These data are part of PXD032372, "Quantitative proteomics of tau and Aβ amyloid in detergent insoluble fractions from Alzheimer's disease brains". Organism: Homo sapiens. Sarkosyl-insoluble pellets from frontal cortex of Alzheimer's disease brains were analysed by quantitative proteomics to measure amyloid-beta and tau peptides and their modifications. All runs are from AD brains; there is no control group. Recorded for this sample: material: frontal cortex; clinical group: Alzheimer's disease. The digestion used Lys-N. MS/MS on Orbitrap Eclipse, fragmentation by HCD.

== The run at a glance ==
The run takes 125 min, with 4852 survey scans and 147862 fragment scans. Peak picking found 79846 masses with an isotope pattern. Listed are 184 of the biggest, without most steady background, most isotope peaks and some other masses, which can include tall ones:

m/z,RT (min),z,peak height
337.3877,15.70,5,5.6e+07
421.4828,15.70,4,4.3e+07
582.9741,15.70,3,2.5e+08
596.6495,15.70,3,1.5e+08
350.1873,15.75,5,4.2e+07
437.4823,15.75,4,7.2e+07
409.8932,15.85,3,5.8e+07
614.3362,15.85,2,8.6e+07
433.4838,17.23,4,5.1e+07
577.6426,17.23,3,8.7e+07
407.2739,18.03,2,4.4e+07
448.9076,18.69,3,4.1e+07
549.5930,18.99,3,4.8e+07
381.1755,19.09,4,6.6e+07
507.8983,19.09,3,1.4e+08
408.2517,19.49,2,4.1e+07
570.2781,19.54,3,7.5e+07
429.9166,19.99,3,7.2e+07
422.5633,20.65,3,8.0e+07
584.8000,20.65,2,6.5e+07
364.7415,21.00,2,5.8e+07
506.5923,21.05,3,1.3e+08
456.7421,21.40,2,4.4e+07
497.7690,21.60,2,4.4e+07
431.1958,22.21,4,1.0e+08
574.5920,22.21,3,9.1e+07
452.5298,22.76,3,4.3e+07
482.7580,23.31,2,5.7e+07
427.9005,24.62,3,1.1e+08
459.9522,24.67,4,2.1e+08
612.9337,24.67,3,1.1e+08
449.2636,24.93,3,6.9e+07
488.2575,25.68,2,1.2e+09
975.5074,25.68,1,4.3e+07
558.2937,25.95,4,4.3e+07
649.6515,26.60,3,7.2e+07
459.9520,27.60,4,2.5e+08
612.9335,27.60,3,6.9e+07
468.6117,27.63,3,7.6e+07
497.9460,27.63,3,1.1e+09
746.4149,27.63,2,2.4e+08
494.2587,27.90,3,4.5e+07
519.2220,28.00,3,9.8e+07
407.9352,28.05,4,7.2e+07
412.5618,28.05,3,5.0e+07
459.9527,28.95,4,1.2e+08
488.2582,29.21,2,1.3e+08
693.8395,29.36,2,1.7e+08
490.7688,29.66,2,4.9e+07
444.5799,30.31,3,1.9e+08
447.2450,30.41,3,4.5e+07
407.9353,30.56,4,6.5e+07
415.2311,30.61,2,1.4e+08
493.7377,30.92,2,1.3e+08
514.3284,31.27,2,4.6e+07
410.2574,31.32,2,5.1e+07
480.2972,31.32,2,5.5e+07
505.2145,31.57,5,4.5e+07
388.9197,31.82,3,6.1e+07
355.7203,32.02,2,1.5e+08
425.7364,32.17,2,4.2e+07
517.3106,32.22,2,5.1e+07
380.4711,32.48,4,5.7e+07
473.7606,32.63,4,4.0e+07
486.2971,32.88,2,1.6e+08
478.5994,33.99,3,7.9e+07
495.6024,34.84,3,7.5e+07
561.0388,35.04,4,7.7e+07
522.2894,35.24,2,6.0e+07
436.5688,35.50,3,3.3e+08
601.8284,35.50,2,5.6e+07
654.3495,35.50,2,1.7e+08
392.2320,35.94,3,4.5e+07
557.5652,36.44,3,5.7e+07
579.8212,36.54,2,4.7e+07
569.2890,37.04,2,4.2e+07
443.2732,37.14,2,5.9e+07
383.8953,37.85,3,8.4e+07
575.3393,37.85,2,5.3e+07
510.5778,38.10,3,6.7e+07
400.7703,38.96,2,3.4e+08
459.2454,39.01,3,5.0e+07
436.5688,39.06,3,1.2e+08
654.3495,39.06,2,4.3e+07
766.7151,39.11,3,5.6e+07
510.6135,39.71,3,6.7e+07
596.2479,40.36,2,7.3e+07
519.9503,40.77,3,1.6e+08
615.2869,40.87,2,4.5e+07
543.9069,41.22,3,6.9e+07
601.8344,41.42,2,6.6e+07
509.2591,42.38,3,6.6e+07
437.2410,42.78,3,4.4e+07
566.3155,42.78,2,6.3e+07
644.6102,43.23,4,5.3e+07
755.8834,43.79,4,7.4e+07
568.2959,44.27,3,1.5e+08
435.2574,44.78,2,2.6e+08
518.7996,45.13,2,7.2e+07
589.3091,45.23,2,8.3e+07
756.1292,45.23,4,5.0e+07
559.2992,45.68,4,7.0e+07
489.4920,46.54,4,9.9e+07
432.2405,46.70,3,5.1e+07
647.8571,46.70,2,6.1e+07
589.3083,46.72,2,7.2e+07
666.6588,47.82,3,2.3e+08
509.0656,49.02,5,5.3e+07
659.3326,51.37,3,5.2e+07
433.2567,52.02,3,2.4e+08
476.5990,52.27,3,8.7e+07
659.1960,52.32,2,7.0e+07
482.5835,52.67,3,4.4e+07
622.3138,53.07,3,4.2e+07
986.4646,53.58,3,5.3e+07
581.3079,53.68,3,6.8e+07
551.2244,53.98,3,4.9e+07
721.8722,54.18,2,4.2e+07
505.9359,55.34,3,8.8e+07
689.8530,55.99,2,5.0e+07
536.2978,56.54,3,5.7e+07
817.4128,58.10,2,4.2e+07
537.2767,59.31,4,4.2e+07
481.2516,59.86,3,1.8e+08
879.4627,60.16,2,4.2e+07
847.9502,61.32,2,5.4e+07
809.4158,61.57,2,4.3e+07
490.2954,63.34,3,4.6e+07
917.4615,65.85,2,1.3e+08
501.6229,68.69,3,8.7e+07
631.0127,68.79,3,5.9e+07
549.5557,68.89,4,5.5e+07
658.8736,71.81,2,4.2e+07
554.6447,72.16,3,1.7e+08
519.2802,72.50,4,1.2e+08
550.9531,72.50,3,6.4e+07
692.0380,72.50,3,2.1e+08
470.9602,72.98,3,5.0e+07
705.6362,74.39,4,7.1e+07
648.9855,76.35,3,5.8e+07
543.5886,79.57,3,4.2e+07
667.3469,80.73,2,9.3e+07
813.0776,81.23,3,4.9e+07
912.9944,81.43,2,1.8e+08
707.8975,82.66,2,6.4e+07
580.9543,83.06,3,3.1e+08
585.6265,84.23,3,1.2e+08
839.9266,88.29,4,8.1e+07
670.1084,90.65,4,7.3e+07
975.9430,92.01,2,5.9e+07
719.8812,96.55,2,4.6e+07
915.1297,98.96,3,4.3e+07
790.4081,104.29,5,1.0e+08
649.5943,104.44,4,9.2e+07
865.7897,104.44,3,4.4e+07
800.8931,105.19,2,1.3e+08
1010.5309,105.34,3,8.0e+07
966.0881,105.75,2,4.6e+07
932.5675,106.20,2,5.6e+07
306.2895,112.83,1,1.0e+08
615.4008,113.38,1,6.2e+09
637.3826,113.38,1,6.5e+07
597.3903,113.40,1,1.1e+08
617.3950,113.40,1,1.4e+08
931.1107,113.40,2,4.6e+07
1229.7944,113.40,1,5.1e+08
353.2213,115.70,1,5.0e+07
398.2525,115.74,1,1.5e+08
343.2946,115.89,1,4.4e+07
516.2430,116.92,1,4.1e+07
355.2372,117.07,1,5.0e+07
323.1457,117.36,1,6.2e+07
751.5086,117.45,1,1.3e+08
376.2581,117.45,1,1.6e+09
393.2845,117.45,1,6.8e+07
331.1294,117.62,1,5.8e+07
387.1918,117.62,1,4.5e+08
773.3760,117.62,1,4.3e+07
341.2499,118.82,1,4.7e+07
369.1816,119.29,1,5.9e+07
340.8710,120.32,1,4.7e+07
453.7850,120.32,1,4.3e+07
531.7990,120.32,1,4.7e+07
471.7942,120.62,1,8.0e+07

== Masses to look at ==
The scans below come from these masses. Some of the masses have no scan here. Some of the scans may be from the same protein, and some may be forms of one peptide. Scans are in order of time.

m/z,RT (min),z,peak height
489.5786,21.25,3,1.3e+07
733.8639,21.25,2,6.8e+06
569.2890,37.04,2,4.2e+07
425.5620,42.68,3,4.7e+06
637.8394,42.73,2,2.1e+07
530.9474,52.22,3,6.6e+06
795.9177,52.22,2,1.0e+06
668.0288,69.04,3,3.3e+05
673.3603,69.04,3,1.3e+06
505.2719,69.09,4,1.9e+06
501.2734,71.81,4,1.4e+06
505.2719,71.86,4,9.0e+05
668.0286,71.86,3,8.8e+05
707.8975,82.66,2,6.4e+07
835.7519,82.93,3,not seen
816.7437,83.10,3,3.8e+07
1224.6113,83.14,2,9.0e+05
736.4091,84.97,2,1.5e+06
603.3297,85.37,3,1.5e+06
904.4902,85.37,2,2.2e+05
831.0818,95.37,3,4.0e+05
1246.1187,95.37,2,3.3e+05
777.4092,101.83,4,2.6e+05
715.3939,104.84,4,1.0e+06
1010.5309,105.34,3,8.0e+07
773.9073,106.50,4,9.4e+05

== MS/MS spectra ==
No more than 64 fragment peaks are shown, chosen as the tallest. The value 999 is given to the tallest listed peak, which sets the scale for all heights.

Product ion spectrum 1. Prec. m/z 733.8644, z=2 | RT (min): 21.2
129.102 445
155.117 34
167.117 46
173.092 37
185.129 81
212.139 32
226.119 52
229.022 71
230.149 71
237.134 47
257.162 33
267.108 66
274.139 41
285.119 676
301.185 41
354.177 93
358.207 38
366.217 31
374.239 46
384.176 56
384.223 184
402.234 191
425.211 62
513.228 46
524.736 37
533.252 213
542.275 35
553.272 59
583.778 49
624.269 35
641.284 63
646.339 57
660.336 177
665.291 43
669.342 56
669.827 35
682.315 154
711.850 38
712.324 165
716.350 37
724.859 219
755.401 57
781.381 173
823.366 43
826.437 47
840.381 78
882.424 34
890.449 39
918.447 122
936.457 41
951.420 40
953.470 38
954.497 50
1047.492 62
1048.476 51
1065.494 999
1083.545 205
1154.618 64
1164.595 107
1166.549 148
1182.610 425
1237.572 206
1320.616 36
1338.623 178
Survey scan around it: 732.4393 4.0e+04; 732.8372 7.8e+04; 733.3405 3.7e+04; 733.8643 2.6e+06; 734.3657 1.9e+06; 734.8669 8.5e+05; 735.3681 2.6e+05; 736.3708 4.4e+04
Candidates: {"KTATPQQAQEVHE": 0.99}
Source protein: Triosephosphate isomerase (TPI1, P60174)
Matched peaks:
m/z 285.12: y2
m/z 513.23: y4
m/z 641.28: y5
m/z 712.32: y6
m/z 840.38: y7
m/z 1065.49: y9
m/z 533.25: y9^2+
m/z 1166.55: y10
m/z 583.78: y10^2+
m/z 1237.57: y11
m/z 1338.62: y12
m/z 230.15: b2
m/z 301.19: b3
m/z 402.23: b4
m/z 755.40: b7
m/z 826.44: b8
m/z 954.50: b9
m/z 1083.55: b10
m/z 542.28: b10^2+
m/z 1182.61: b11
m/z 660.34: b12^2+
m/z 267.11: y2-H2O
m/z 624.27: y5-NH3
m/z 823.37: y7-NH3
m/z 951.42: y8-NH3
m/z 1047.49: y9-H2O
m/z 1048.48: y9-NH3
m/z 524.74: y9-NH3^2+
m/z 1320.62: y12-H2O
m/z 212.14: b2-H2O
m/z 384.22: b4-H2O
m/z 1164.60: b11-H2O
m/z 374.24: a4
m/z 1154.62: a11
m/z 724.86: parent-H2O^2+
m/z 173.09: TA internal
m/z 226.12: PQ internal
m/z 237.13: VH internal
m/z 274.14: TAT internal
m/z 354.18: PQQ internal
m/z 425.21: PQQA internal
m/z 553.27: PQQAQ internal
m/z 682.32: PQQAQE internal

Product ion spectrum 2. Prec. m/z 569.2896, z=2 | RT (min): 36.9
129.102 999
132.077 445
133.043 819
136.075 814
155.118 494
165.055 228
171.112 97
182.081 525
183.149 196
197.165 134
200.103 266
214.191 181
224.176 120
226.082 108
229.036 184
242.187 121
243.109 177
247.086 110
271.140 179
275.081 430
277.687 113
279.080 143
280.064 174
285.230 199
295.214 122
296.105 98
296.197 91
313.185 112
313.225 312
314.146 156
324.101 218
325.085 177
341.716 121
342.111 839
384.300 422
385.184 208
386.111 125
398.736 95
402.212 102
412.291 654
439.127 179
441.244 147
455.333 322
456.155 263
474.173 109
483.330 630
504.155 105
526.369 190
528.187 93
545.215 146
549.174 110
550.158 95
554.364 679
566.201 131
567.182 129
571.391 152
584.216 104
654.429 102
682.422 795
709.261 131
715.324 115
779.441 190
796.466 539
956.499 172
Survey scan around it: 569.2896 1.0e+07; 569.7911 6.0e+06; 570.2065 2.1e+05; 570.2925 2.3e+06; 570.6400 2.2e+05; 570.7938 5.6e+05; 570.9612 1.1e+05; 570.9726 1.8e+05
Candidates: {"KIAVAAQNC[Carbamidomethyl]Y": 0.99}
Source protein: Triosephosphate isomerase (TPI1, P60174)
Matched peaks:
m/z 182.08: y1
m/z 342.11: y2
m/z 456.16: y3
m/z 584.22: y4
m/z 242.19: b2
m/z 313.23: b3
m/z 412.29: b4
m/z 483.33: b5
m/z 554.36: b6
m/z 277.69: b6^2+
m/z 682.42: b7
m/z 341.72: b7^2+
m/z 796.47: b8
m/z 398.74: b8^2+
m/z 956.50: b9
m/z 324.10: y2-H2O
m/z 439.13: y3-NH3
m/z 566.20: y4-H2O
m/z 567.18: y4-NH3
m/z 709.26: y6-NH3
m/z 224.18: b2-H2O
m/z 295.21: b3-H2O
m/z 296.20: b3-NH3
m/z 779.44: b8-NH3
m/z 214.19: a2
m/z 285.23: a3
m/z 384.30: a4
m/z 455.33: a5
m/z 526.37: a6
m/z 654.43: a7
m/z 171.11: AV internal
m/z 200.10: AQ internal
m/z 243.11: QN internal
m/z 247.09: NC[Carbamidomethyl]-CO internal
m/z 271.14: AAQ internal
m/z 275.08: NC[Carbamidomethyl] internal
m/z 313.19: AVAA internal
m/z 314.15: AQN internal
m/z 385.18: AAQN internal
m/z 474.17: AQNC[Carbamidomethyl] internal
m/z 133.04: imm. C(cam)
m/z 136.08: imm. Y

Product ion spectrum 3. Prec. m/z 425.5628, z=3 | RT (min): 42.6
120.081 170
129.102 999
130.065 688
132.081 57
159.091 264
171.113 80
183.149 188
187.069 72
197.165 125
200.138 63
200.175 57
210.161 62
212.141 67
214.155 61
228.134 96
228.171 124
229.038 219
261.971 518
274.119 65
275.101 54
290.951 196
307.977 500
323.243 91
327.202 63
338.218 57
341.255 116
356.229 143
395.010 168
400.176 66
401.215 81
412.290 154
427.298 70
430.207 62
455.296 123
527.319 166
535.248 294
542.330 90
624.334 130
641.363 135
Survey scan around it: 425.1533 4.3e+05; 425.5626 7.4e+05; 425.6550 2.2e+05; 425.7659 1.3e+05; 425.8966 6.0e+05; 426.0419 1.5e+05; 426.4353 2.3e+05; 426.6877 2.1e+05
Candidates: {"KVIADNVKDWS": 0.99}
Source protein: Triosephosphate isomerase (TPI1, P60174)
Matched peaks:
m/z 535.25: y4
m/z 228.17: b2
m/z 341.26: b3
m/z 412.29: b4
m/z 527.32: b5
m/z 641.36: b6
m/z 274.12: y2-H2O
m/z 210.16: b2-H2O
m/z 323.24: b3-H2O
m/z 624.33: b6-NH3
m/z 200.18: a2
m/z 430.21: KDW internal
m/z 159.09: imm. W

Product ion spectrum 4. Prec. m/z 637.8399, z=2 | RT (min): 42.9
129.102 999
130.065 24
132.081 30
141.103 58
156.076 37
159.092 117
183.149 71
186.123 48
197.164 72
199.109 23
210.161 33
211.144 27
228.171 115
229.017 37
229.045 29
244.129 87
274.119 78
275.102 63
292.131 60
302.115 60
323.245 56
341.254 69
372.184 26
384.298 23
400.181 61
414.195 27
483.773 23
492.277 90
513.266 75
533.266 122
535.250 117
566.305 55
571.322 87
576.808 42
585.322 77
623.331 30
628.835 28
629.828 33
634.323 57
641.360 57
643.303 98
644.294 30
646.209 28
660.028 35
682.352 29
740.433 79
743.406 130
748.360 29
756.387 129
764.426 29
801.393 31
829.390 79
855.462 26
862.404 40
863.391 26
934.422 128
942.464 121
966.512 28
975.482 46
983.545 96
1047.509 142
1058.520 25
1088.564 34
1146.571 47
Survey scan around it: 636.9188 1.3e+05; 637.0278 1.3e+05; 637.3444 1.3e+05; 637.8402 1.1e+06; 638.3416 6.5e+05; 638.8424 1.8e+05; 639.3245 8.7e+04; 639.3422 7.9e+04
Same neutral mass as scan 3, in a different charge state and at about the same time. Recurring here: scan 3's b2, b3, b6 and y4.
Candidates: {"KVIADNVKDWS": 0.99}
Source protein: Triosephosphate isomerase (TPI1, P60174)
Matched peaks:
m/z 292.13: y2
m/z 535.25: y4
m/z 634.32: y5
m/z 748.36: y6
m/z 863.39: y7
m/z 934.42: y8
m/z 1047.51: y9
m/z 1146.57: y10
m/z 228.17: b2
m/z 341.25: b3
m/z 641.36: b6
m/z 740.43: b7
m/z 983.55: b9
m/z 492.28: b9^2+
m/z 585.32: b10^2+
m/z 274.12: y2-H2O
m/z 210.16: b2-H2O
m/z 211.14: b2-NH3
m/z 323.25: b3-H2O
m/z 966.51: b9-NH3
m/z 483.77: b9-NH3^2+
m/z 576.81: b10-NH3^2+
m/z 628.84: parent-H2O^2+
m/z 400.18: ADNV internal
m/z 414.20: IADN internal
m/z 159.09: imm. W

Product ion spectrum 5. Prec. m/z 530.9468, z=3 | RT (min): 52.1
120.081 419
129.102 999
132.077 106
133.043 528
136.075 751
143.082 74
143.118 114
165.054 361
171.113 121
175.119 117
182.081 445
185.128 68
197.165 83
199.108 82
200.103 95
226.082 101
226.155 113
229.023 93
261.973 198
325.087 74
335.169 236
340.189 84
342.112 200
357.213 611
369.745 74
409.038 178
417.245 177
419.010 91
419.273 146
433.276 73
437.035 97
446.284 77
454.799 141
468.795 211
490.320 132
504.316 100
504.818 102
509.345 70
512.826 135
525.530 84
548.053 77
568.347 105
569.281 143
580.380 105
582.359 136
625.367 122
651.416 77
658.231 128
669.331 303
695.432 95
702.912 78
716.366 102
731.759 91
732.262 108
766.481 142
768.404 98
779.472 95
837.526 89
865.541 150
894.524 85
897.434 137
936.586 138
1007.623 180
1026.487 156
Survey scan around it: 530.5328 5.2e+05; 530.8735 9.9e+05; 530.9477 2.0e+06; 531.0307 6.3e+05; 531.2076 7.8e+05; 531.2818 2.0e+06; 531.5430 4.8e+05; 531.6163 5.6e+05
Against scan 2, the neutral mass is about 453.25 Da heavier. Shared peaks include scan 2's y1 and y2. Moved by the same mass, divided by the ion's charge: that scan's b3 to 766.48 (b7 here), b4 to 865.54 (b8 here), b5 to 936.59 (b9 here), b6 to 1007.62 (b10 here), b6^2+ to 504.32 (b10^2+ here).
Candidates: {"KLDPKIAVAAQNC[Carbamidomethyl]Y": 0.99}
Source protein: Triosephosphate isomerase (TPI1, P60174)
Matched peaks:
m/z 182.08: y1
m/z 342.11: y2
m/z 357.21: b3
m/z 582.36: b5
m/z 766.48: b7
m/z 865.54: b8
m/z 433.28: b8^2+
m/z 936.59: b9
m/z 468.80: b9^2+
m/z 1007.62: b10
m/z 504.32: b10^2+
m/z 568.35: b11^2+
m/z 625.37: b12^2+
m/z 340.19: b3-NH3
m/z 509.35: PKIAV internal
m/z 580.38: PKIAVA internal
m/z 133.04: imm. C(cam)
m/z 136.08: imm. Y
m/z 504.82: b10^2+ 13C

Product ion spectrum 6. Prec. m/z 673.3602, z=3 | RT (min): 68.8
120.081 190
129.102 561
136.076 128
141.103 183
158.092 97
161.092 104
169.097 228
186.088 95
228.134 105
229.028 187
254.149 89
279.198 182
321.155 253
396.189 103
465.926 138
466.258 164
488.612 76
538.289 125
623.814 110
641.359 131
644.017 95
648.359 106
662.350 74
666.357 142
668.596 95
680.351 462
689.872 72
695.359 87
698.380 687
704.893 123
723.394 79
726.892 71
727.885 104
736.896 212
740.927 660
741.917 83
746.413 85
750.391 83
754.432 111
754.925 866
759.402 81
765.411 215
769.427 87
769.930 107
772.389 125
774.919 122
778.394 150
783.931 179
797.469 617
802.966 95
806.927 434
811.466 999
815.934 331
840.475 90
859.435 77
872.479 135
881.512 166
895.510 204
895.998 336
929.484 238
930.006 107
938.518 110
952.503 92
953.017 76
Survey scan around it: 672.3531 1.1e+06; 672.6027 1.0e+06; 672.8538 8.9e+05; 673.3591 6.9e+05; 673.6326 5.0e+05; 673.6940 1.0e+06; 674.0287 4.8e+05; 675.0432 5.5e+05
Candidates: {"KM[Oxidation]N[Deamidated]GRKQSLGELIGTLNAA": 0.80, "KM[Oxidation]NGRKQ[Deamidated]SLGELIGTLNAA": 0.05}
Localization is not certain.
Source protein: Triosephosphate isomerase (TPI1, P60174)
Matched peaks, assuming the first:
m/z 161.09: y2
m/z 623.81: b11^2+
m/z 680.35: b12^2+
m/z 736.90: b13^2+
m/z 765.41: b14^2+
m/z 815.93: b15^2+
m/z 872.48: b16^2+
m/z 929.48: b17^2+
m/z 641.36: y7-H2O
m/z 727.89: b13-H2O^2+
m/z 806.93: b15-H2O^2+

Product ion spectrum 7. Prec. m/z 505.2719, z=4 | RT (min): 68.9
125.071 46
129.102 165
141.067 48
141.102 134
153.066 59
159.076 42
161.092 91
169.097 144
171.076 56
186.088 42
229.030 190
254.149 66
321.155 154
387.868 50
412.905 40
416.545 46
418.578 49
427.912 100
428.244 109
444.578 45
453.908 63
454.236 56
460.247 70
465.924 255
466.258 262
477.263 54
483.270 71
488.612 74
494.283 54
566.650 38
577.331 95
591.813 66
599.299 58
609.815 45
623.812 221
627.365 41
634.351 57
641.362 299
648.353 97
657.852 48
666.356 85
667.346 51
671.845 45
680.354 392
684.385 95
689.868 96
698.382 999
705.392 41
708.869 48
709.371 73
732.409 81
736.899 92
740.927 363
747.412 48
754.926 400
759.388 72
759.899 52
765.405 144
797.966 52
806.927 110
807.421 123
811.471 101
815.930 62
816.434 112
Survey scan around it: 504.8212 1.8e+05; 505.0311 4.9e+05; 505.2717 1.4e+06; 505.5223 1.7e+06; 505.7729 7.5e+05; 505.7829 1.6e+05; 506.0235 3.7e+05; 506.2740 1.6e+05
Candidates: {"KM[Oxidation]N[Deamidated]GRKQSLGELIGTLNAA": 0.85}
Source protein: Triosephosphate isomerase (TPI1, P60174)
Matched peaks:
m/z 161.09: y2
m/z 623.81: b11^2+
m/z 680.35: b12^2+
m/z 453.91: b12^3+
m/z 736.90: b13^2+
m/z 765.41: b14^2+
m/z 815.93: b15^2+
m/z 641.36: y7-H2O
m/z 671.85: b12-NH3^2+
m/z 806.93: b15-H2O^2+
m/z 807.42: b15-NH3^2+
m/z 816.43: b15^2+ 13C

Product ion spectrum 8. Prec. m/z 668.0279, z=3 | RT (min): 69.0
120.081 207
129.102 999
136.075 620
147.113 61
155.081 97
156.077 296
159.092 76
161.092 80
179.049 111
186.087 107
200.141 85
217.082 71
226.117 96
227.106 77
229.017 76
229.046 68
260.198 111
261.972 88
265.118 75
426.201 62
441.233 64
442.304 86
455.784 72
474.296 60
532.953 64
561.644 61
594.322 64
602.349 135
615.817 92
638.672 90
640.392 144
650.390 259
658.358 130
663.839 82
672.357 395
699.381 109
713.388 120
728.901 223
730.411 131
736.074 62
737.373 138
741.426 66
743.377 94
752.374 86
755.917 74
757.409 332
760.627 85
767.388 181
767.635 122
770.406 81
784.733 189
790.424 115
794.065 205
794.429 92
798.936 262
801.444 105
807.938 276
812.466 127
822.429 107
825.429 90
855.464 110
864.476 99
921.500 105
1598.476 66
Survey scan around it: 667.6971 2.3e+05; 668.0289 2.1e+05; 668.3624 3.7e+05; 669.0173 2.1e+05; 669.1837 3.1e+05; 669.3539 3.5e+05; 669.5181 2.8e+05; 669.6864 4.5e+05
Relative to scan 7, this peptide measures about 16.00 Da lighter. Shared peaks include scan 7's y2. Shifted by that mass, divided by the ion's charge: scan 7's b11^2+ to 615.82, b12^2+ to 672.36, b13^2+ to 728.90, b14^2+ to 757.41, b15^2+ to 807.94.
Candidates: {"KMN[Deamidated]GRKQSLGELIGTLNAA": 0.70, "KMNGRKQ[Deamidated]SLGELIGTLNAA": 0.05}
Localization is not certain.
Source protein: Triosephosphate isomerase (TPI1, P60174), if the peptide is right
Matched peaks, assuming the first:
m/z 161.09: y2
m/z 615.82: b11^2+
m/z 672.36: b12^2+
m/z 728.90: b13^2+
m/z 757.41: b14^2+
m/z 807.94: b15^2+
m/z 864.48: b16^2+
m/z 921.50: b17^2+
m/z 699.38: y14-NH3^2+
m/z 663.84: b12-NH3^2+
m/z 798.94: b15-H2O^2+
m/z 855.46: b16-H2O^2+

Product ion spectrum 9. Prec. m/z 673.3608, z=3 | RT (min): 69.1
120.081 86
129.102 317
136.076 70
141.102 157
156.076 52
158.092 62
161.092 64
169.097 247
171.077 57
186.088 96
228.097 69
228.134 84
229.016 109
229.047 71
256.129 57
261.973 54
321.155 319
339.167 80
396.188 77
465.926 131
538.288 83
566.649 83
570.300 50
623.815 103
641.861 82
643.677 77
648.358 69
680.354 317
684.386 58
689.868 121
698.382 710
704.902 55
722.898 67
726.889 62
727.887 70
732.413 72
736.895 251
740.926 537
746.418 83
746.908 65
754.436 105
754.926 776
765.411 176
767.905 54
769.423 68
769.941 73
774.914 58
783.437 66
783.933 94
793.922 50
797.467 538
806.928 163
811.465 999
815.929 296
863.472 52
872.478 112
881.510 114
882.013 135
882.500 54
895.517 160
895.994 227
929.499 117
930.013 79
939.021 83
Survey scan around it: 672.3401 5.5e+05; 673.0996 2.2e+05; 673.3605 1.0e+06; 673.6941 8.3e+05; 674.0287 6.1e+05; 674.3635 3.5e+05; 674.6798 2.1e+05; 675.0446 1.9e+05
Same neutral mass as scan 7, at another charge and at about the same time. Recurring here: scan 7's b11^2+, b12^2+, b13^2+, b14^2+, b15^2+ and y2.
Candidates: {"KM[Oxidation]N[Deamidated]GRKQSLGELIGTLNAA": 0.85, "KM[Oxidation]NGRKQ[Deamidated]SLGELIGTLNAA": 0.05}
Localization is not certain.
Source protein: Triosephosphate isomerase (TPI1, P60174)
Matched peaks, assuming the first:
m/z 161.09: y2
m/z 623.82: b11^2+
m/z 680.35: b12^2+
m/z 736.90: b13^2+
m/z 765.41: b14^2+
m/z 815.93: b15^2+
m/z 872.48: b16^2+
m/z 929.50: b17^2+
m/z 754.44: y8-H2O
m/z 727.89: b13-H2O^2+
m/z 806.93: b15-H2O^2+
m/z 863.47: b16-H2O^2+

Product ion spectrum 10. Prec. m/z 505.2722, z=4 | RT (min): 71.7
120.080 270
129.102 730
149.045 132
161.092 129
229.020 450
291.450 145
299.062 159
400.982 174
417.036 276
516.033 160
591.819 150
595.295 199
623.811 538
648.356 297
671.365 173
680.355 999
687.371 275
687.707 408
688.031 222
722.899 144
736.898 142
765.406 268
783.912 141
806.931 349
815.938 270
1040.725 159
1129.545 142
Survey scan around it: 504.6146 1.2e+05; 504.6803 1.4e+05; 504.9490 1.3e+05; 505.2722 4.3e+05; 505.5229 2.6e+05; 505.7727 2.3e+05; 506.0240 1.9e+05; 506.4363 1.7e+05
Same neutral mass as scan 9, in a different charge state, but 3 min later. Recurring here: that scan's b11^2+, b12^2+, b13^2+, b14^2+, b15^2+ and y2.
Candidates: {"KM[Oxidation]N[Deamidated]GRKQSLGELIGTLNAA": 0.75}
Source protein: Triosephosphate isomerase (TPI1, P60174), if the peptide is right
Matched peaks:
m/z 161.09: y2
m/z 623.81: b11^2+
m/z 680.36: b12^2+
m/z 736.90: b13^2+
m/z 765.41: b14^2+
m/z 815.94: b15^2+
m/z 806.93: b15-H2O^2+

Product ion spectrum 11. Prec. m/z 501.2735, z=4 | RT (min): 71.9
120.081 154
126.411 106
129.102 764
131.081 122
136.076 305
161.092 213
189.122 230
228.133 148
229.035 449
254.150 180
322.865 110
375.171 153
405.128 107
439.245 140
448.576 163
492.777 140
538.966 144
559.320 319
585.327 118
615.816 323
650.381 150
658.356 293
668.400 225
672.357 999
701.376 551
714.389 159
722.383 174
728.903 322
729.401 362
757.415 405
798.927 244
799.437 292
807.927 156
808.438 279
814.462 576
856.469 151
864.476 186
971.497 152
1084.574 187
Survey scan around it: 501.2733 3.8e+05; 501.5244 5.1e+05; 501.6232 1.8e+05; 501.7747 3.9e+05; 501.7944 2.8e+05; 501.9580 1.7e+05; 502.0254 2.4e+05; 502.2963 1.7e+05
Compared with scan 7, the neutral mass is about 15.99 Da lighter. Recurring here: that scan's y2. Shifted by that mass, divided by the ion's charge: that scan's b11^2+ to 615.82, b12^2+ to 672.36, b12^3+ to 448.58, b13^2+ to 728.90, b14^2+ to 757.42.
Candidates: {"KMN[Deamidated]GRKQSLGELIGTLNAA": 0.85}
Source protein: Triosephosphate isomerase (TPI1, P60174)
Matched peaks:
m/z 161.09: y2
m/z 814.46: y16^2+
m/z 375.17: b3
m/z 615.82: b11^2+
m/z 672.36: b12^2+
m/z 448.58: b12^3+
m/z 728.90: b13^2+
m/z 757.42: b14^2+
m/z 807.93: b15^2+
m/z 538.97: b15^3+
m/z 864.48: b16^2+
m/z 1084.57: b10-NH3
m/z 798.93: b15-H2O^2+
m/z 799.44: b15-NH3^2+
m/z 228.13: LN internal
m/z 729.40: b13^2+ 13C

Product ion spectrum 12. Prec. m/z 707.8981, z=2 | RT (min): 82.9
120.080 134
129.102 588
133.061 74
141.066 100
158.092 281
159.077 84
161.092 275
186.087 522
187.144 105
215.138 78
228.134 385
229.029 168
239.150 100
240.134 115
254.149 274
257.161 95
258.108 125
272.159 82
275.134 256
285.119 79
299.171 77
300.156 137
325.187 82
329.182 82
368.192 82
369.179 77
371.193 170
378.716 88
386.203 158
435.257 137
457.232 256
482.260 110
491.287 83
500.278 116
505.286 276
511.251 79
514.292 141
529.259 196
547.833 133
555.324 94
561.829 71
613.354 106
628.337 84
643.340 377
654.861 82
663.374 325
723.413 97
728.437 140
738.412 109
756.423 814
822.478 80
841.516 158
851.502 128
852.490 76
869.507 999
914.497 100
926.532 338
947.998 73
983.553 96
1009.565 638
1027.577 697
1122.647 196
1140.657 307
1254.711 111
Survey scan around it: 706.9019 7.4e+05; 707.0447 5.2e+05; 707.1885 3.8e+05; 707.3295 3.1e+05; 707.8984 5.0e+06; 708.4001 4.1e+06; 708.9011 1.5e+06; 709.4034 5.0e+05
Compared with scan 11, this peptide measures about 587.28 Da lighter. The peaks in common include scan 11's y2. Shifted by that mass, divided by the ion's charge: scan 11's b12^2+ to 378.72 (b7^2+ here), b13^2+ to 435.26 (b8^2+ here).
Candidates: {"KQSLGELIGTLNAA": 0.99}
Source protein: Triosephosphate isomerase (TPI1, P60174)
Matched peaks:
m/z 161.09: y2
m/z 275.13: y3
m/z 257.16: b2
m/z 643.34: b6
m/z 756.42: b7
m/z 378.72: b7^2+
m/z 869.51: b8
m/z 435.26: b8^2+
m/z 926.53: b9
m/z 1027.58: b10
m/z 1140.66: b11
m/z 1254.71: b12
m/z 663.37: b13^2+
m/z 258.11: y3-NH3
m/z 371.19: y4-NH3
m/z 529.26: y6-NH3
m/z 239.15: b2-H2O
m/z 240.13: b2-NH3
m/z 738.41: b7-H2O
m/z 851.50: b8-H2O
m/z 1009.57: b10-H2O
m/z 505.29: b10-H2O^2+
m/z 1122.65: b11-H2O
m/z 561.83: b11-H2O^2+
m/z 654.86: b13-NH3^2+
m/z 841.52: a8
m/z 141.07: GT-H2O internal
m/z 158.09: NA-CO internal
m/z 159.08: GT internal
m/z 186.09: NA internal
m/z 187.14: TL-CO internal
m/z 215.14: TL internal
m/z 228.13: LN internal
m/z 254.15: IGT-H2O internal
m/z 272.16: IGT internal
m/z 299.17: LNA internal
m/z 300.16: LGE internal
m/z 329.18: QSL internal
m/z 386.20: QSLG internal

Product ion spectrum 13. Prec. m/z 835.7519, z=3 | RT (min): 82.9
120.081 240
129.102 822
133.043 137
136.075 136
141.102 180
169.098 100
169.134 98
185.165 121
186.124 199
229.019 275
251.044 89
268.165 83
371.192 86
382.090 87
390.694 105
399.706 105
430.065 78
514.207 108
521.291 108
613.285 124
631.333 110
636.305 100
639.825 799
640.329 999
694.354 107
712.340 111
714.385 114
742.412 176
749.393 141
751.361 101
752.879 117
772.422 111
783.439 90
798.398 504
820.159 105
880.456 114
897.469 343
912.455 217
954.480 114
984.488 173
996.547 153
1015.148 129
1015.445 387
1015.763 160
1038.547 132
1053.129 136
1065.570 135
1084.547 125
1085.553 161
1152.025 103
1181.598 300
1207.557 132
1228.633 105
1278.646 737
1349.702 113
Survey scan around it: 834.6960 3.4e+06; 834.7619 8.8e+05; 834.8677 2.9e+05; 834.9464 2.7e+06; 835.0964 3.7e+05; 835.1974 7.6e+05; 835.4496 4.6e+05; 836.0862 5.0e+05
Candidates: {"[Carbamidomethyl]-KVPADTEVVC[Carbamidomethyl]APPTAYIDFARQ": 0.55, "K[Carbamidomethyl]VPADTEVVC[Carbamidomethyl]APPTAYIDFARQ": 0.10}
Localization is not certain.
Source protein: Triosephosphate isomerase (TPI1, P60174), if the peptide is right
Matched peaks, assuming the first:
m/z 521.29: y4
m/z 636.31: y5
m/z 749.39: y6
m/z 912.46: y7
m/z 1084.55: y9
m/z 1181.60: y10
m/z 1278.65: y11
m/z 639.83: y11^2+
m/z 1349.70: y12
m/z 186.12: b1
m/z 798.40: b7
m/z 399.71: b7^2+
m/z 897.47: b8
m/z 996.55: b9
m/z 268.17: b2-NH3
m/z 390.69: b7-H2O^2+
m/z 880.46: b8-NH3
m/z 752.88: b14-H2O^2+
m/z 984.49: b18-NH3^2+
m/z 141.10: PA-CO internal
m/z 169.10: PA internal
m/z 613.29: PADTEV internal
m/z 120.08: imm. F
m/z 133.04: imm. C(cam)
m/z 136.08: imm. Y
m/z 640.33: y11^2+ 13C
m/z 1085.55: y9 13C

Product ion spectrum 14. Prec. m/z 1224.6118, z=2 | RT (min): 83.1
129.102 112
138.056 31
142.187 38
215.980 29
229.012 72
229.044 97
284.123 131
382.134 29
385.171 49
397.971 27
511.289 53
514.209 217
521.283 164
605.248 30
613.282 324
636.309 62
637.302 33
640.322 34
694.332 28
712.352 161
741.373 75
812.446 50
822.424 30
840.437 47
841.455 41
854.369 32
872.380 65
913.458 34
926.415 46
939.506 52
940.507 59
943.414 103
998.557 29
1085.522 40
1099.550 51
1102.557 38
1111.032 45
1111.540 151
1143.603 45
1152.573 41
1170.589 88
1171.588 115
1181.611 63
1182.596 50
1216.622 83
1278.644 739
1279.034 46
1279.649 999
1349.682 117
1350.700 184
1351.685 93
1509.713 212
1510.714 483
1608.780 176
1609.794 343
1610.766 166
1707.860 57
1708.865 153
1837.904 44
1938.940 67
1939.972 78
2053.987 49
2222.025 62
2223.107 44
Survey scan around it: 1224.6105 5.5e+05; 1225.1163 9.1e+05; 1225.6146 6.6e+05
Candidates: {"KVPADTEVVC[Carbamidomethyl]APPTAYIDFARQ": 0.90}
Source protein: Triosephosphate isomerase (TPI1, P60174)
Matched peaks:
m/z 521.28: y4
m/z 636.31: y5
m/z 1181.61: y10
m/z 1278.64: y11
m/z 1349.68: y12
m/z 1509.71: y13
m/z 1608.78: y14
m/z 1707.86: y15
m/z 1111.03: y20^2+
m/z 511.29: b5
m/z 741.37: b7
m/z 840.44: b8
m/z 939.51: b9
m/z 1099.55: b10
m/z 1170.59: b11
m/z 822.42: b8-H2O
m/z 1152.57: b11-H2O
m/z 812.45: a8
m/z 284.12: PAD internal
m/z 385.17: PADT internal
m/z 613.28: PADTEV internal
m/z 940.51: b9 13C
m/z 1171.59: b11 13C
m/z 1279.65: y11 13C

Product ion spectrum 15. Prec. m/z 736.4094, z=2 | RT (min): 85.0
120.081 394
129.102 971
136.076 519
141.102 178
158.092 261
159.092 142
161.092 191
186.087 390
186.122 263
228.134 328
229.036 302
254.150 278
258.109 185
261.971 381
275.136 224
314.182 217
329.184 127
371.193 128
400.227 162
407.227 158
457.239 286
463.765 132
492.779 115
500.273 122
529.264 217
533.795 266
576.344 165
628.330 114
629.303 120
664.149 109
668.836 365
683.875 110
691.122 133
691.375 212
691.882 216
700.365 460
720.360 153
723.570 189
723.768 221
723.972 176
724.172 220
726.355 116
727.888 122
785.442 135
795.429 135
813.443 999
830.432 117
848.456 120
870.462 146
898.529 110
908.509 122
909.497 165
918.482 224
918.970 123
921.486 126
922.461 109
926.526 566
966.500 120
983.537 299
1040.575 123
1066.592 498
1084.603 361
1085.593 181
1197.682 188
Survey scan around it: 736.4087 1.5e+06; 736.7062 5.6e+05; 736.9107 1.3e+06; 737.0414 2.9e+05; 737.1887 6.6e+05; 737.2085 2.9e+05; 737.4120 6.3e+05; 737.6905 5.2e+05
Relative to scan 12, the neutral mass is about 57.02 Da heavier. The peaks in common include that scan's y2 and y3. Moved by the same mass, divided by the ion's charge: that scan's b2 to 314.18, b6 to 700.37, b7 to 813.44, b7^2+ to 407.23, b8 to 926.53.
Candidates: {"[Carbamidomethyl]-KQSLGELIGTLNAA": 0.55, "K[Carbamidomethyl]QSLGELIGTLNAA": 0.20, "KQSLGE[Carbamidomethyl]LIGTLNAA": 0.10}
Localization is not certain.
Source protein: Triosephosphate isomerase (TPI1, P60174), if the peptide is right
Matched peaks, assuming the first:
m/z 161.09: y2
m/z 275.14: y3
m/z 186.12: b1
m/z 314.18: b2
m/z 700.37: b6
m/z 813.44: b7
m/z 407.23: b7^2+
m/z 926.53: b8
m/z 463.77: b8^2+
m/z 983.54: b9
m/z 1084.60: b10
m/z 1197.68: b11
m/z 691.88: b13^2+
m/z 258.11: y3-NH3
m/z 371.19: y4-NH3
m/z 529.26: y6-NH3
m/z 795.43: b7-H2O
m/z 908.51: b8-H2O
m/z 909.50: b8-NH3
m/z 1066.59: b10-H2O
m/z 533.80: b10-H2O^2+
m/z 898.53: a8
m/z 727.89: parent-NH3^2+
m/z 158.09: NA-CO internal
m/z 186.09: NA internal
m/z 228.13: LN internal

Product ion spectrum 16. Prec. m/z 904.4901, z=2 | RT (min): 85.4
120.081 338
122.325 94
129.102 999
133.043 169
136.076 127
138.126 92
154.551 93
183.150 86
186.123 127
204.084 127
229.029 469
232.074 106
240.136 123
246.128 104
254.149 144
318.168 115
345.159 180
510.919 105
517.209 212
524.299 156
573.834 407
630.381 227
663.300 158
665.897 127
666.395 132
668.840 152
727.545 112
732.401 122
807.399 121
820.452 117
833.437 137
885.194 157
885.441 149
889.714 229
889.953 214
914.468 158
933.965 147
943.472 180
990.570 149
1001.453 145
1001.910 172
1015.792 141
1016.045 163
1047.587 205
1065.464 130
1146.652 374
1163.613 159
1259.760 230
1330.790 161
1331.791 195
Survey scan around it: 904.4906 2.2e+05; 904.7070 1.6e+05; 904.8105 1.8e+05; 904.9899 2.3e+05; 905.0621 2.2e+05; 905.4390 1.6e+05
Candidates: {"KVAHALAEGLGVIAC[Carbamidomethyl]IGE": 0.90}
Source protein: Triosephosphate isomerase (TPI1, P60174)
Matched peaks:
m/z 318.17: y3
m/z 820.45: b8
m/z 990.57: b10
m/z 1047.59: b11
m/z 524.30: b11^2+
m/z 1146.65: b12
m/z 573.83: b12^2+
m/z 1259.76: b13
m/z 630.38: b13^2+
m/z 1330.79: b14
m/z 665.90: b14^2+
m/z 345.16: IAC[Carbamidomethyl] internal
m/z 133.04: imm. C(cam)
m/z 666.40: b14^2+ 13C
m/z 1331.79: b14 13C

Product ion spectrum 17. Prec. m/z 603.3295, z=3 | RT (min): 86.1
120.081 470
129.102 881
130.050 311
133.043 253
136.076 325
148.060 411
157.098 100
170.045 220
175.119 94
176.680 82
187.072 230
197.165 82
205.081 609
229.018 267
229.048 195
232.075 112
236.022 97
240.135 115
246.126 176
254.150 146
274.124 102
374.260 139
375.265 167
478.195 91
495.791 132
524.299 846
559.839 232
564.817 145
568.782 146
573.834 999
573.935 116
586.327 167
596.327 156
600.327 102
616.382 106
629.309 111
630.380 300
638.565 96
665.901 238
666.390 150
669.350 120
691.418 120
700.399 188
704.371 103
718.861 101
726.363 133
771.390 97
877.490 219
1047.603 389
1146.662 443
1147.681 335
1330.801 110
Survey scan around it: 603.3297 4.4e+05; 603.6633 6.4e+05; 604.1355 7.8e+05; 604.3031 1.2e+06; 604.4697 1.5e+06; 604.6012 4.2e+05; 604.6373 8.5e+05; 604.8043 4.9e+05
Same neutral mass as scan 16, in a different charge state. Shared peaks include scan 16's b11, b11^2+, b12, b12^2+, b13^2+, b14 and b14^2+.
Candidates: {"KVAHALAEGLGVIAC[Carbamidomethyl]IGE": 0.99}
Source protein: Triosephosphate isomerase (TPI1, P60174)
Matched peaks:
m/z 148.06: y1
m/z 205.08: y2
m/z 478.20: y4
m/z 254.15: b5^2+
m/z 691.42: b7
m/z 877.49: b9
m/z 495.79: b10^2+
m/z 1047.60: b11
m/z 524.30: b11^2+
m/z 1146.66: b12
m/z 573.83: b12^2+
m/z 630.38: b13^2+
m/z 1330.80: b14
m/z 665.90: b14^2+
m/z 130.05: y1-H2O
m/z 187.07: y2-H2O
m/z 129.10: GV-CO internal
m/z 157.10: GV internal
m/z 232.08: AC[Carbamidomethyl] internal
m/z 246.13: C[Carbamidomethyl]I-CO internal
m/z 274.12: C[Carbamidomethyl]I internal
m/z 133.04: imm. C(cam)

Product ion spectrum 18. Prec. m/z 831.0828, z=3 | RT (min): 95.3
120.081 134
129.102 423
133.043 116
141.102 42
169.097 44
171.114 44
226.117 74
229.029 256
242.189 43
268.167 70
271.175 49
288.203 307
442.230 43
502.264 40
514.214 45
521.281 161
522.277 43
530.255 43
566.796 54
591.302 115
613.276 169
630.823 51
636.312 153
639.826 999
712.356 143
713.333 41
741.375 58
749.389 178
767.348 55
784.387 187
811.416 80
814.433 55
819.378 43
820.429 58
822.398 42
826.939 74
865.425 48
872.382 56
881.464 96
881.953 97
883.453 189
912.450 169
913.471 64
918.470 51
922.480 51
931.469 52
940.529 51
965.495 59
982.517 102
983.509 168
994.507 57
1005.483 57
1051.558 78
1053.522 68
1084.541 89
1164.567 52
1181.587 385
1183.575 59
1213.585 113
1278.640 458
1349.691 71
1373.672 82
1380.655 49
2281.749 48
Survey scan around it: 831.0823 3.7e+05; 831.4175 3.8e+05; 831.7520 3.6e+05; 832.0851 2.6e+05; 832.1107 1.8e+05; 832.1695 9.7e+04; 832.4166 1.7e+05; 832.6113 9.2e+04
Candidates: {"[Carbamyl]-KVPADTEVVC[Carbamidomethyl]APPTAYIDFARQ": 0.35, "K[Carbamyl]VPADTEVVC[Carbamidomethyl]APPTAYIDFARQ": 0.05}
Localization is not certain.
Source protein: Triosephosphate isomerase (TPI1, P60174), if the peptide is right
Matched peaks, assuming the first:
m/z 521.28: y4
m/z 636.31: y5
m/z 749.39: y6
m/z 912.45: y7
m/z 983.51: y8
m/z 1084.54: y9
m/z 1181.59: y10
m/z 591.30: y10^2+
m/z 1278.64: y11
m/z 639.83: y11^2+
m/z 1349.69: y12
m/z 271.18: b2
m/z 784.39: b7
m/z 883.45: b8
m/z 442.23: b8^2+
m/z 982.52: b9
m/z 1213.59: b11
m/z 1164.57: y10-NH3
m/z 630.82: y11-H2O^2+
m/z 1053.52: y19-H2O^2+
m/z 767.35: b7-NH3
m/z 865.43: b8-H2O
m/z 965.50: b9-NH3
m/z 141.10: PA-CO internal
m/z 169.10: PA internal
m/z 268.17: VPA internal
m/z 514.21: PADTE internal
m/z 613.28: PADTEV internal
m/z 120.08: imm. F
m/z 133.04: imm. C(cam)

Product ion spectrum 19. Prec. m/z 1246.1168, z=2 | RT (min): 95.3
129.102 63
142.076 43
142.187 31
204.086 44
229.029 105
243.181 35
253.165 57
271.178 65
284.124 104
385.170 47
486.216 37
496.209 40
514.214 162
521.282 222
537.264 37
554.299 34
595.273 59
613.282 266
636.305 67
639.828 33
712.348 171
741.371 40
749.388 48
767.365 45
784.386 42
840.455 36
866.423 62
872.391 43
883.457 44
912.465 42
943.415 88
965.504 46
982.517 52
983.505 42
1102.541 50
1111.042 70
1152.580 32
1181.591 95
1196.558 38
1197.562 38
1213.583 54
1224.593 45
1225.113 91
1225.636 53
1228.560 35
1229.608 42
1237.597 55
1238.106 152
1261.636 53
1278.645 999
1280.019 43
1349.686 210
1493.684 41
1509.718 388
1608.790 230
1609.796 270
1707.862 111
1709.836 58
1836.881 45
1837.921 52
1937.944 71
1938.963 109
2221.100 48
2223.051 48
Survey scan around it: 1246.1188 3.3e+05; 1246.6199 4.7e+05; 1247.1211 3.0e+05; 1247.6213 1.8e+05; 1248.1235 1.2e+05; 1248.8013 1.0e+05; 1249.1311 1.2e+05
Compared with scan 14, this peptide measures about 43.01 Da heavier. Shared peaks include scan 14's y5, y10, y11, y12, y13, y14, y15 and y20^2+. Moved by the same mass: that scan's b5 to 554.30, b7 to 784.39, b8 to 883.46, b9 to 982.52, b11 to 1213.58.
Candidates: {"[Carbamyl]-KVPADTEVVC[Carbamidomethyl]APPTAYIDFARQ": 0.70}
Source protein: Triosephosphate isomerase (TPI1, P60174), if the peptide is right
Matched peaks:
m/z 521.28: y4
m/z 636.31: y5
m/z 749.39: y6
m/z 912.47: y7
m/z 983.51: y8
m/z 1181.59: y10
m/z 1278.65: y11
m/z 639.83: y11^2+
m/z 1349.69: y12
m/z 1509.72: y13
m/z 1608.79: y14
m/z 1707.86: y15
m/z 1836.88: y16
m/z 1937.94: y17
m/z 2221.10: y20
m/z 1111.04: y20^2+
m/z 271.18: b2
m/z 554.30: b5
m/z 784.39: b7
m/z 883.46: b8
m/z 982.52: b9
m/z 1213.58: b11
m/z 1261.64: y11-NH3
m/z 1102.54: y20-NH3^2+
m/z 253.17: b2-H2O
m/z 537.26: b5-NH3
m/z 767.37: b7-NH3
m/z 866.42: b8-NH3
m/z 965.50: b9-NH3
m/z 1196.56: b11-NH3
m/z 1837.92: b17-H2O
m/z 243.18: a2
m/z 1237.60: parent-NH3^2+
m/z 284.12: PAD internal
m/z 385.17: PADT internal
m/z 514.21: PADTE internal
m/z 613.28: PADTEV internal
m/z 1197.56: b11-NH3 13C
m/z 1238.11: parent-NH3^2+ 13C
m/z 1609.80: y14 13C
m/z 1938.96: y17 13C

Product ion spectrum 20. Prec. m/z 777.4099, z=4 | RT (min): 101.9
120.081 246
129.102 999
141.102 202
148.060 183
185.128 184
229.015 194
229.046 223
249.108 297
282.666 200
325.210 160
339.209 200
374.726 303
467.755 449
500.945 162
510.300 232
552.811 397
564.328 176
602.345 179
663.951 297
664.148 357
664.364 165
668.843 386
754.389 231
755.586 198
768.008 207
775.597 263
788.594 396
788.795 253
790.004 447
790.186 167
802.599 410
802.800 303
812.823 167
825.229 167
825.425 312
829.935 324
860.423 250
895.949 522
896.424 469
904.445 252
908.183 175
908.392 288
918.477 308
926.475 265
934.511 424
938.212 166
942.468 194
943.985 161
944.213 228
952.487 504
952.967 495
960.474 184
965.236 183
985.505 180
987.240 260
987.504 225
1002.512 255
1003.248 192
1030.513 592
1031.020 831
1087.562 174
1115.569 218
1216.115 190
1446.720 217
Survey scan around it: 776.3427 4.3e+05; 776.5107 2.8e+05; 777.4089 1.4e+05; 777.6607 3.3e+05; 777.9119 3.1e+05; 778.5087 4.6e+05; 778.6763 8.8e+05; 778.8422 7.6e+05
Candidates: {"KVAH[Carbamidomethyl]ALAEGLGVIAC[Carbamidomethyl]IGEKLDEREAGITE": 0.60}
Source protein: Triosephosphate isomerase (TPI1, P60174), if the peptide is right
Matched peaks:
m/z 148.06: y1
m/z 249.11: y2
m/z 904.45: y8
m/z 1446.72: y13
m/z 860.42: y15^2+
m/z 895.95: y16^2+
m/z 952.49: y17^2+
m/z 1030.51: y19^2+
m/z 1115.57: y21^2+
m/z 960.47: y27^3+
m/z 564.33: b5
m/z 282.67: b5^2+
m/z 339.21: b6^2+
m/z 374.73: b7^2+
m/z 934.51: b9
m/z 467.76: b9^2+
m/z 552.81: b11^2+
m/z 602.35: b12^2+
m/z 141.10: b3-H2O^2+
m/z 1031.02: y19^2+ 13C

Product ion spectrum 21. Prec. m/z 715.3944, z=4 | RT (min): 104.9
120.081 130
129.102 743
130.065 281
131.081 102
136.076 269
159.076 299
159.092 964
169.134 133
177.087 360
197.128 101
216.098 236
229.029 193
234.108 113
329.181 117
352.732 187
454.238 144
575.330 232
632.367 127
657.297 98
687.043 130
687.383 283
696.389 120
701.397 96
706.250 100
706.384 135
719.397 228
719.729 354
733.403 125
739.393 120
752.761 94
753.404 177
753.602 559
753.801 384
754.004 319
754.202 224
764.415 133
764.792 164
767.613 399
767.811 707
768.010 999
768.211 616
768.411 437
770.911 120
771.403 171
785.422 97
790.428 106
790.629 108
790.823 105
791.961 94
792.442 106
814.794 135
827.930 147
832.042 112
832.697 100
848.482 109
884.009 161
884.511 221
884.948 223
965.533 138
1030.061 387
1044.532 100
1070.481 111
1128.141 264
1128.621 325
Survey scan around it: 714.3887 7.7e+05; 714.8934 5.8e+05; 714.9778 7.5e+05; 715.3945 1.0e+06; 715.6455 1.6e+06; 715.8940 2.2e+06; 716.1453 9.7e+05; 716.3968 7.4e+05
Candidates: {"KVIADNVKDWSKVVLAYEPVWAIGTG": 0.90}
Source protein: Triosephosphate isomerase (TPI1, P60174)
Matched peaks:
m/z 177.09: y2
m/z 234.11: y3
m/z 791.96: b14^2+
m/z 848.48: b15^2+
m/z 884.01: b16^2+
m/z 965.53: b17^2+
m/z 1030.06: b18^2+
m/z 687.04: b18^3+
m/z 719.40: b19^3+
m/z 159.08: y2-H2O
m/z 216.10: y3-H2O
m/z 329.18: y4-H2O
m/z 733.40: b13-H2O^2+
m/z 136.08: imm. Y
m/z 159.09: imm. W
m/z 687.38: b18^3+ 13C
m/z 719.73: b19^3+ 13C
m/z 884.51: b16^2+ 13C

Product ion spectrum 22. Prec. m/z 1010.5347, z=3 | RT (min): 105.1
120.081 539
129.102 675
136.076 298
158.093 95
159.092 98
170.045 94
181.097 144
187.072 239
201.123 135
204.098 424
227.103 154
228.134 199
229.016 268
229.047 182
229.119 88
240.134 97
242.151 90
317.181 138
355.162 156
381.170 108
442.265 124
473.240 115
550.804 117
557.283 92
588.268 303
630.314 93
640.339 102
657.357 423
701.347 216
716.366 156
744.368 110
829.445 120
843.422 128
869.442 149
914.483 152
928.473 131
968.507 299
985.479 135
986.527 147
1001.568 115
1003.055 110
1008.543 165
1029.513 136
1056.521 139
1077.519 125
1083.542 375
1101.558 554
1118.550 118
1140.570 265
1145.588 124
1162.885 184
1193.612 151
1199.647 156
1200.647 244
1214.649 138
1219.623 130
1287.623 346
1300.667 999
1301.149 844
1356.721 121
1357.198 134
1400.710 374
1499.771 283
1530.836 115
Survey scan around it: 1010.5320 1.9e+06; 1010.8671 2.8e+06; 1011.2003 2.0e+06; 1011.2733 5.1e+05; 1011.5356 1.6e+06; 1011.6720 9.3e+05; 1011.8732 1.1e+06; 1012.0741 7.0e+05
Candidates: {"KELASQPDVDGFLVGGASLKPEFVDIINA": 0.90}
Source protein: Triosephosphate isomerase (TPI1, P60174)
Matched peaks:
m/z 204.10: y2
m/z 317.18: y3
m/z 1530.84: y15
m/z 442.27: b4
m/z 657.36: b6
m/z 869.44: b8
m/z 968.51: b9
m/z 1083.54: b10
m/z 1140.57: b11
m/z 1287.62: b12
m/z 1400.71: b13
m/z 1499.77: b14
m/z 1193.61: b23^2+
m/z 1300.67: b25^2+
m/z 1357.20: b26^2+
m/z 187.07: y2-NH3
m/z 240.13: b2-H2O
m/z 640.34: b6-NH3
m/z 201.12: SL internal
m/z 227.10: PE internal
m/z 228.13: IN internal
m/z 229.12: DI internal
m/z 473.24: PEFV internal
m/z 588.27: PEFVD internal
m/z 701.35: PEFVDI internal
m/z 120.08: imm. F

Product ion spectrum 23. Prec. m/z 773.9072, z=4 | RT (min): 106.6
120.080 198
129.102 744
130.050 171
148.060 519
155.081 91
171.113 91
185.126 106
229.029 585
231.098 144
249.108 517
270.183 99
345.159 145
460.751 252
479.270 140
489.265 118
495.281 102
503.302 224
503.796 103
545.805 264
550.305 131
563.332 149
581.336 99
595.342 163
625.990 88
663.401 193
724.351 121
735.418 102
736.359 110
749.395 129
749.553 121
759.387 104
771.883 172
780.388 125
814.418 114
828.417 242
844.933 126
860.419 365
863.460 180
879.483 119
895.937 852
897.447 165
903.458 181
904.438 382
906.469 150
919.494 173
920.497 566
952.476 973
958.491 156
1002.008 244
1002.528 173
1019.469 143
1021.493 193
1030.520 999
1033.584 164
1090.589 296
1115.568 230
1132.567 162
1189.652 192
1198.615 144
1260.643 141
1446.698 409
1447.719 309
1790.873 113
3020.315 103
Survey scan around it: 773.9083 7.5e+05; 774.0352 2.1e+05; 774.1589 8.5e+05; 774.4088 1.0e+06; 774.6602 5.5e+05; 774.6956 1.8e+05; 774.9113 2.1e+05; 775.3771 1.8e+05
Candidates: {"K[Carbamyl]VAHALAEGLGVIAC[Carbamidomethyl]IGEKLDEREAGITE": 0.70, "[Carbamyl]-KVAHALAEGLGVIAC[Carbamidomethyl]IGEKLDEREAGITE": 0.15}
Localization is not certain.
Source protein: Triosephosphate isomerase (TPI1, P60174)
Matched peaks, assuming the first:
m/z 148.06: y1
m/z 249.11: y2
m/z 904.44: y8
m/z 1019.47: y9
m/z 1132.57: y10
m/z 1260.64: y11
m/z 1446.70: y13
m/z 780.39: y14^2+
m/z 860.42: y15^2+
m/z 1790.87: y16
m/z 895.94: y16^2+
m/z 952.48: y17^2+
m/z 1002.01: y18^2+
m/z 1030.52: y19^2+
m/z 1115.57: y21^2+
m/z 479.27: b4
m/z 550.31: b5
m/z 663.40: b6
m/z 863.46: b8
m/z 920.50: b9
m/z 460.75: b9^2+
m/z 1033.58: b10
m/z 1090.59: b11
m/z 545.81: b11^2+
m/z 1189.65: b12
m/z 595.34: b12^2+
m/z 130.05: y1-H2O
m/z 231.10: y2-H2O
m/z 771.88: y14-NH3^2+
m/z 903.46: b9-NH3
m/z 171.11: VA internal
m/z 270.18: LGV internal
m/z 345.16: IAC[Carbamidomethyl] internal

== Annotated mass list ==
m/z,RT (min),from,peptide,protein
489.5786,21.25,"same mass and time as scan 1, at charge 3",KTATPQQAQEVHE,TPI1
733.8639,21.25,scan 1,KTATPQQAQEVHE,TPI1
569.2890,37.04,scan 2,KIAVAAQNC[Carbamidomethyl]Y,TPI1
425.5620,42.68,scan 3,KVIADNVKDWS,TPI1
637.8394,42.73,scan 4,KVIADNVKDWS,TPI1
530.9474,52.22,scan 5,KLDPKIAVAAQNC[Carbamidomethyl]Y,TPI1
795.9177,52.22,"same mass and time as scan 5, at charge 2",KLDPKIAVAAQNC[Carbamidomethyl]Y,TPI1
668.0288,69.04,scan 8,KMN[Deamidated]GRKQSLGELIGTLNAA (uncertain),"TPI1, if the peptide is right"
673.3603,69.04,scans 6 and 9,KM[Oxidation]N[Deamidated]GRKQSLGELIGTLNAA (site uncertain),TPI1
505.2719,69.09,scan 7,KM[Oxidation]N[Deamidated]GRKQSLGELIGTLNAA,TPI1
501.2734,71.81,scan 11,KMN[Deamidated]GRKQSLGELIGTLNAA,TPI1
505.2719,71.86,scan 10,KM[Oxidation]N[Deamidated]GRKQSLGELIGTLNAA (uncertain),"TPI1, if the peptide is right"
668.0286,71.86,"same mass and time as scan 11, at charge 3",KMN[Deamidated]GRKQSLGELIGTLNAA,TPI1
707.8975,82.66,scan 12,KQSLGELIGTLNAA,TPI1
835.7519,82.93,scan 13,[Carbamidomethyl]-KVPADTEVVC[Carbamidomethyl]APPTAYIDFARQ (uncertain),"TPI1, if the peptide is right"
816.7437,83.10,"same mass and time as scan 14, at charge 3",KVPADTEVVC[Carbamidomethyl]APPTAYIDFARQ,TPI1
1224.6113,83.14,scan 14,KVPADTEVVC[Carbamidomethyl]APPTAYIDFARQ,TPI1
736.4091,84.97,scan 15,[Carbamidomethyl]-KQSLGELIGTLNAA (uncertain),"TPI1, if the peptide is right"
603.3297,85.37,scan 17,KVAHALAEGLGVIAC[Carbamidomethyl]IGE,TPI1
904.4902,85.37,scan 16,KVAHALAEGLGVIAC[Carbamidomethyl]IGE,TPI1
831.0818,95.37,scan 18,[Carbamyl]-KVPADTEVVC[Carbamidomethyl]APPTAYIDFARQ (only a guess),"TPI1, if the peptide is right"
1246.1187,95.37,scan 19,[Carbamyl]-KVPADTEVVC[Carbamidomethyl]APPTAYIDFARQ (uncertain),"TPI1, if the peptide is right"
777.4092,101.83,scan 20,KVAH[Carbamidomethyl]ALAEGLGVIAC[Carbamidomethyl]IGEKLDEREAGITE (uncertain),"TPI1, if the peptide is right"
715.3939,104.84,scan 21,KVIADNVKDWSKVVLAYEPVWAIGTG,TPI1
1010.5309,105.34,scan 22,KELASQPDVDGFLVGGASLKPEFVDIINA,TPI1
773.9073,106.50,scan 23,K[Carbamyl]VAHALAEGLGVIAC[Carbamidomethyl]IGEKLDEREAGITE (site uncertain),TPI1

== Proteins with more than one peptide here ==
- Scans 1, 2, 3, 4, 5, 6, 7, 9, 11, 12, 14, 16, 17, 21, 22 and 23: 11 peptides of Triosephosphate isomerase (TPI1, P60174). These scans cover residues 14-68, 113-141, 149-187 and 219-247 of its 249 residues. Scans 8, 10, 13, 15, 18, 19 and 20 may belong here too.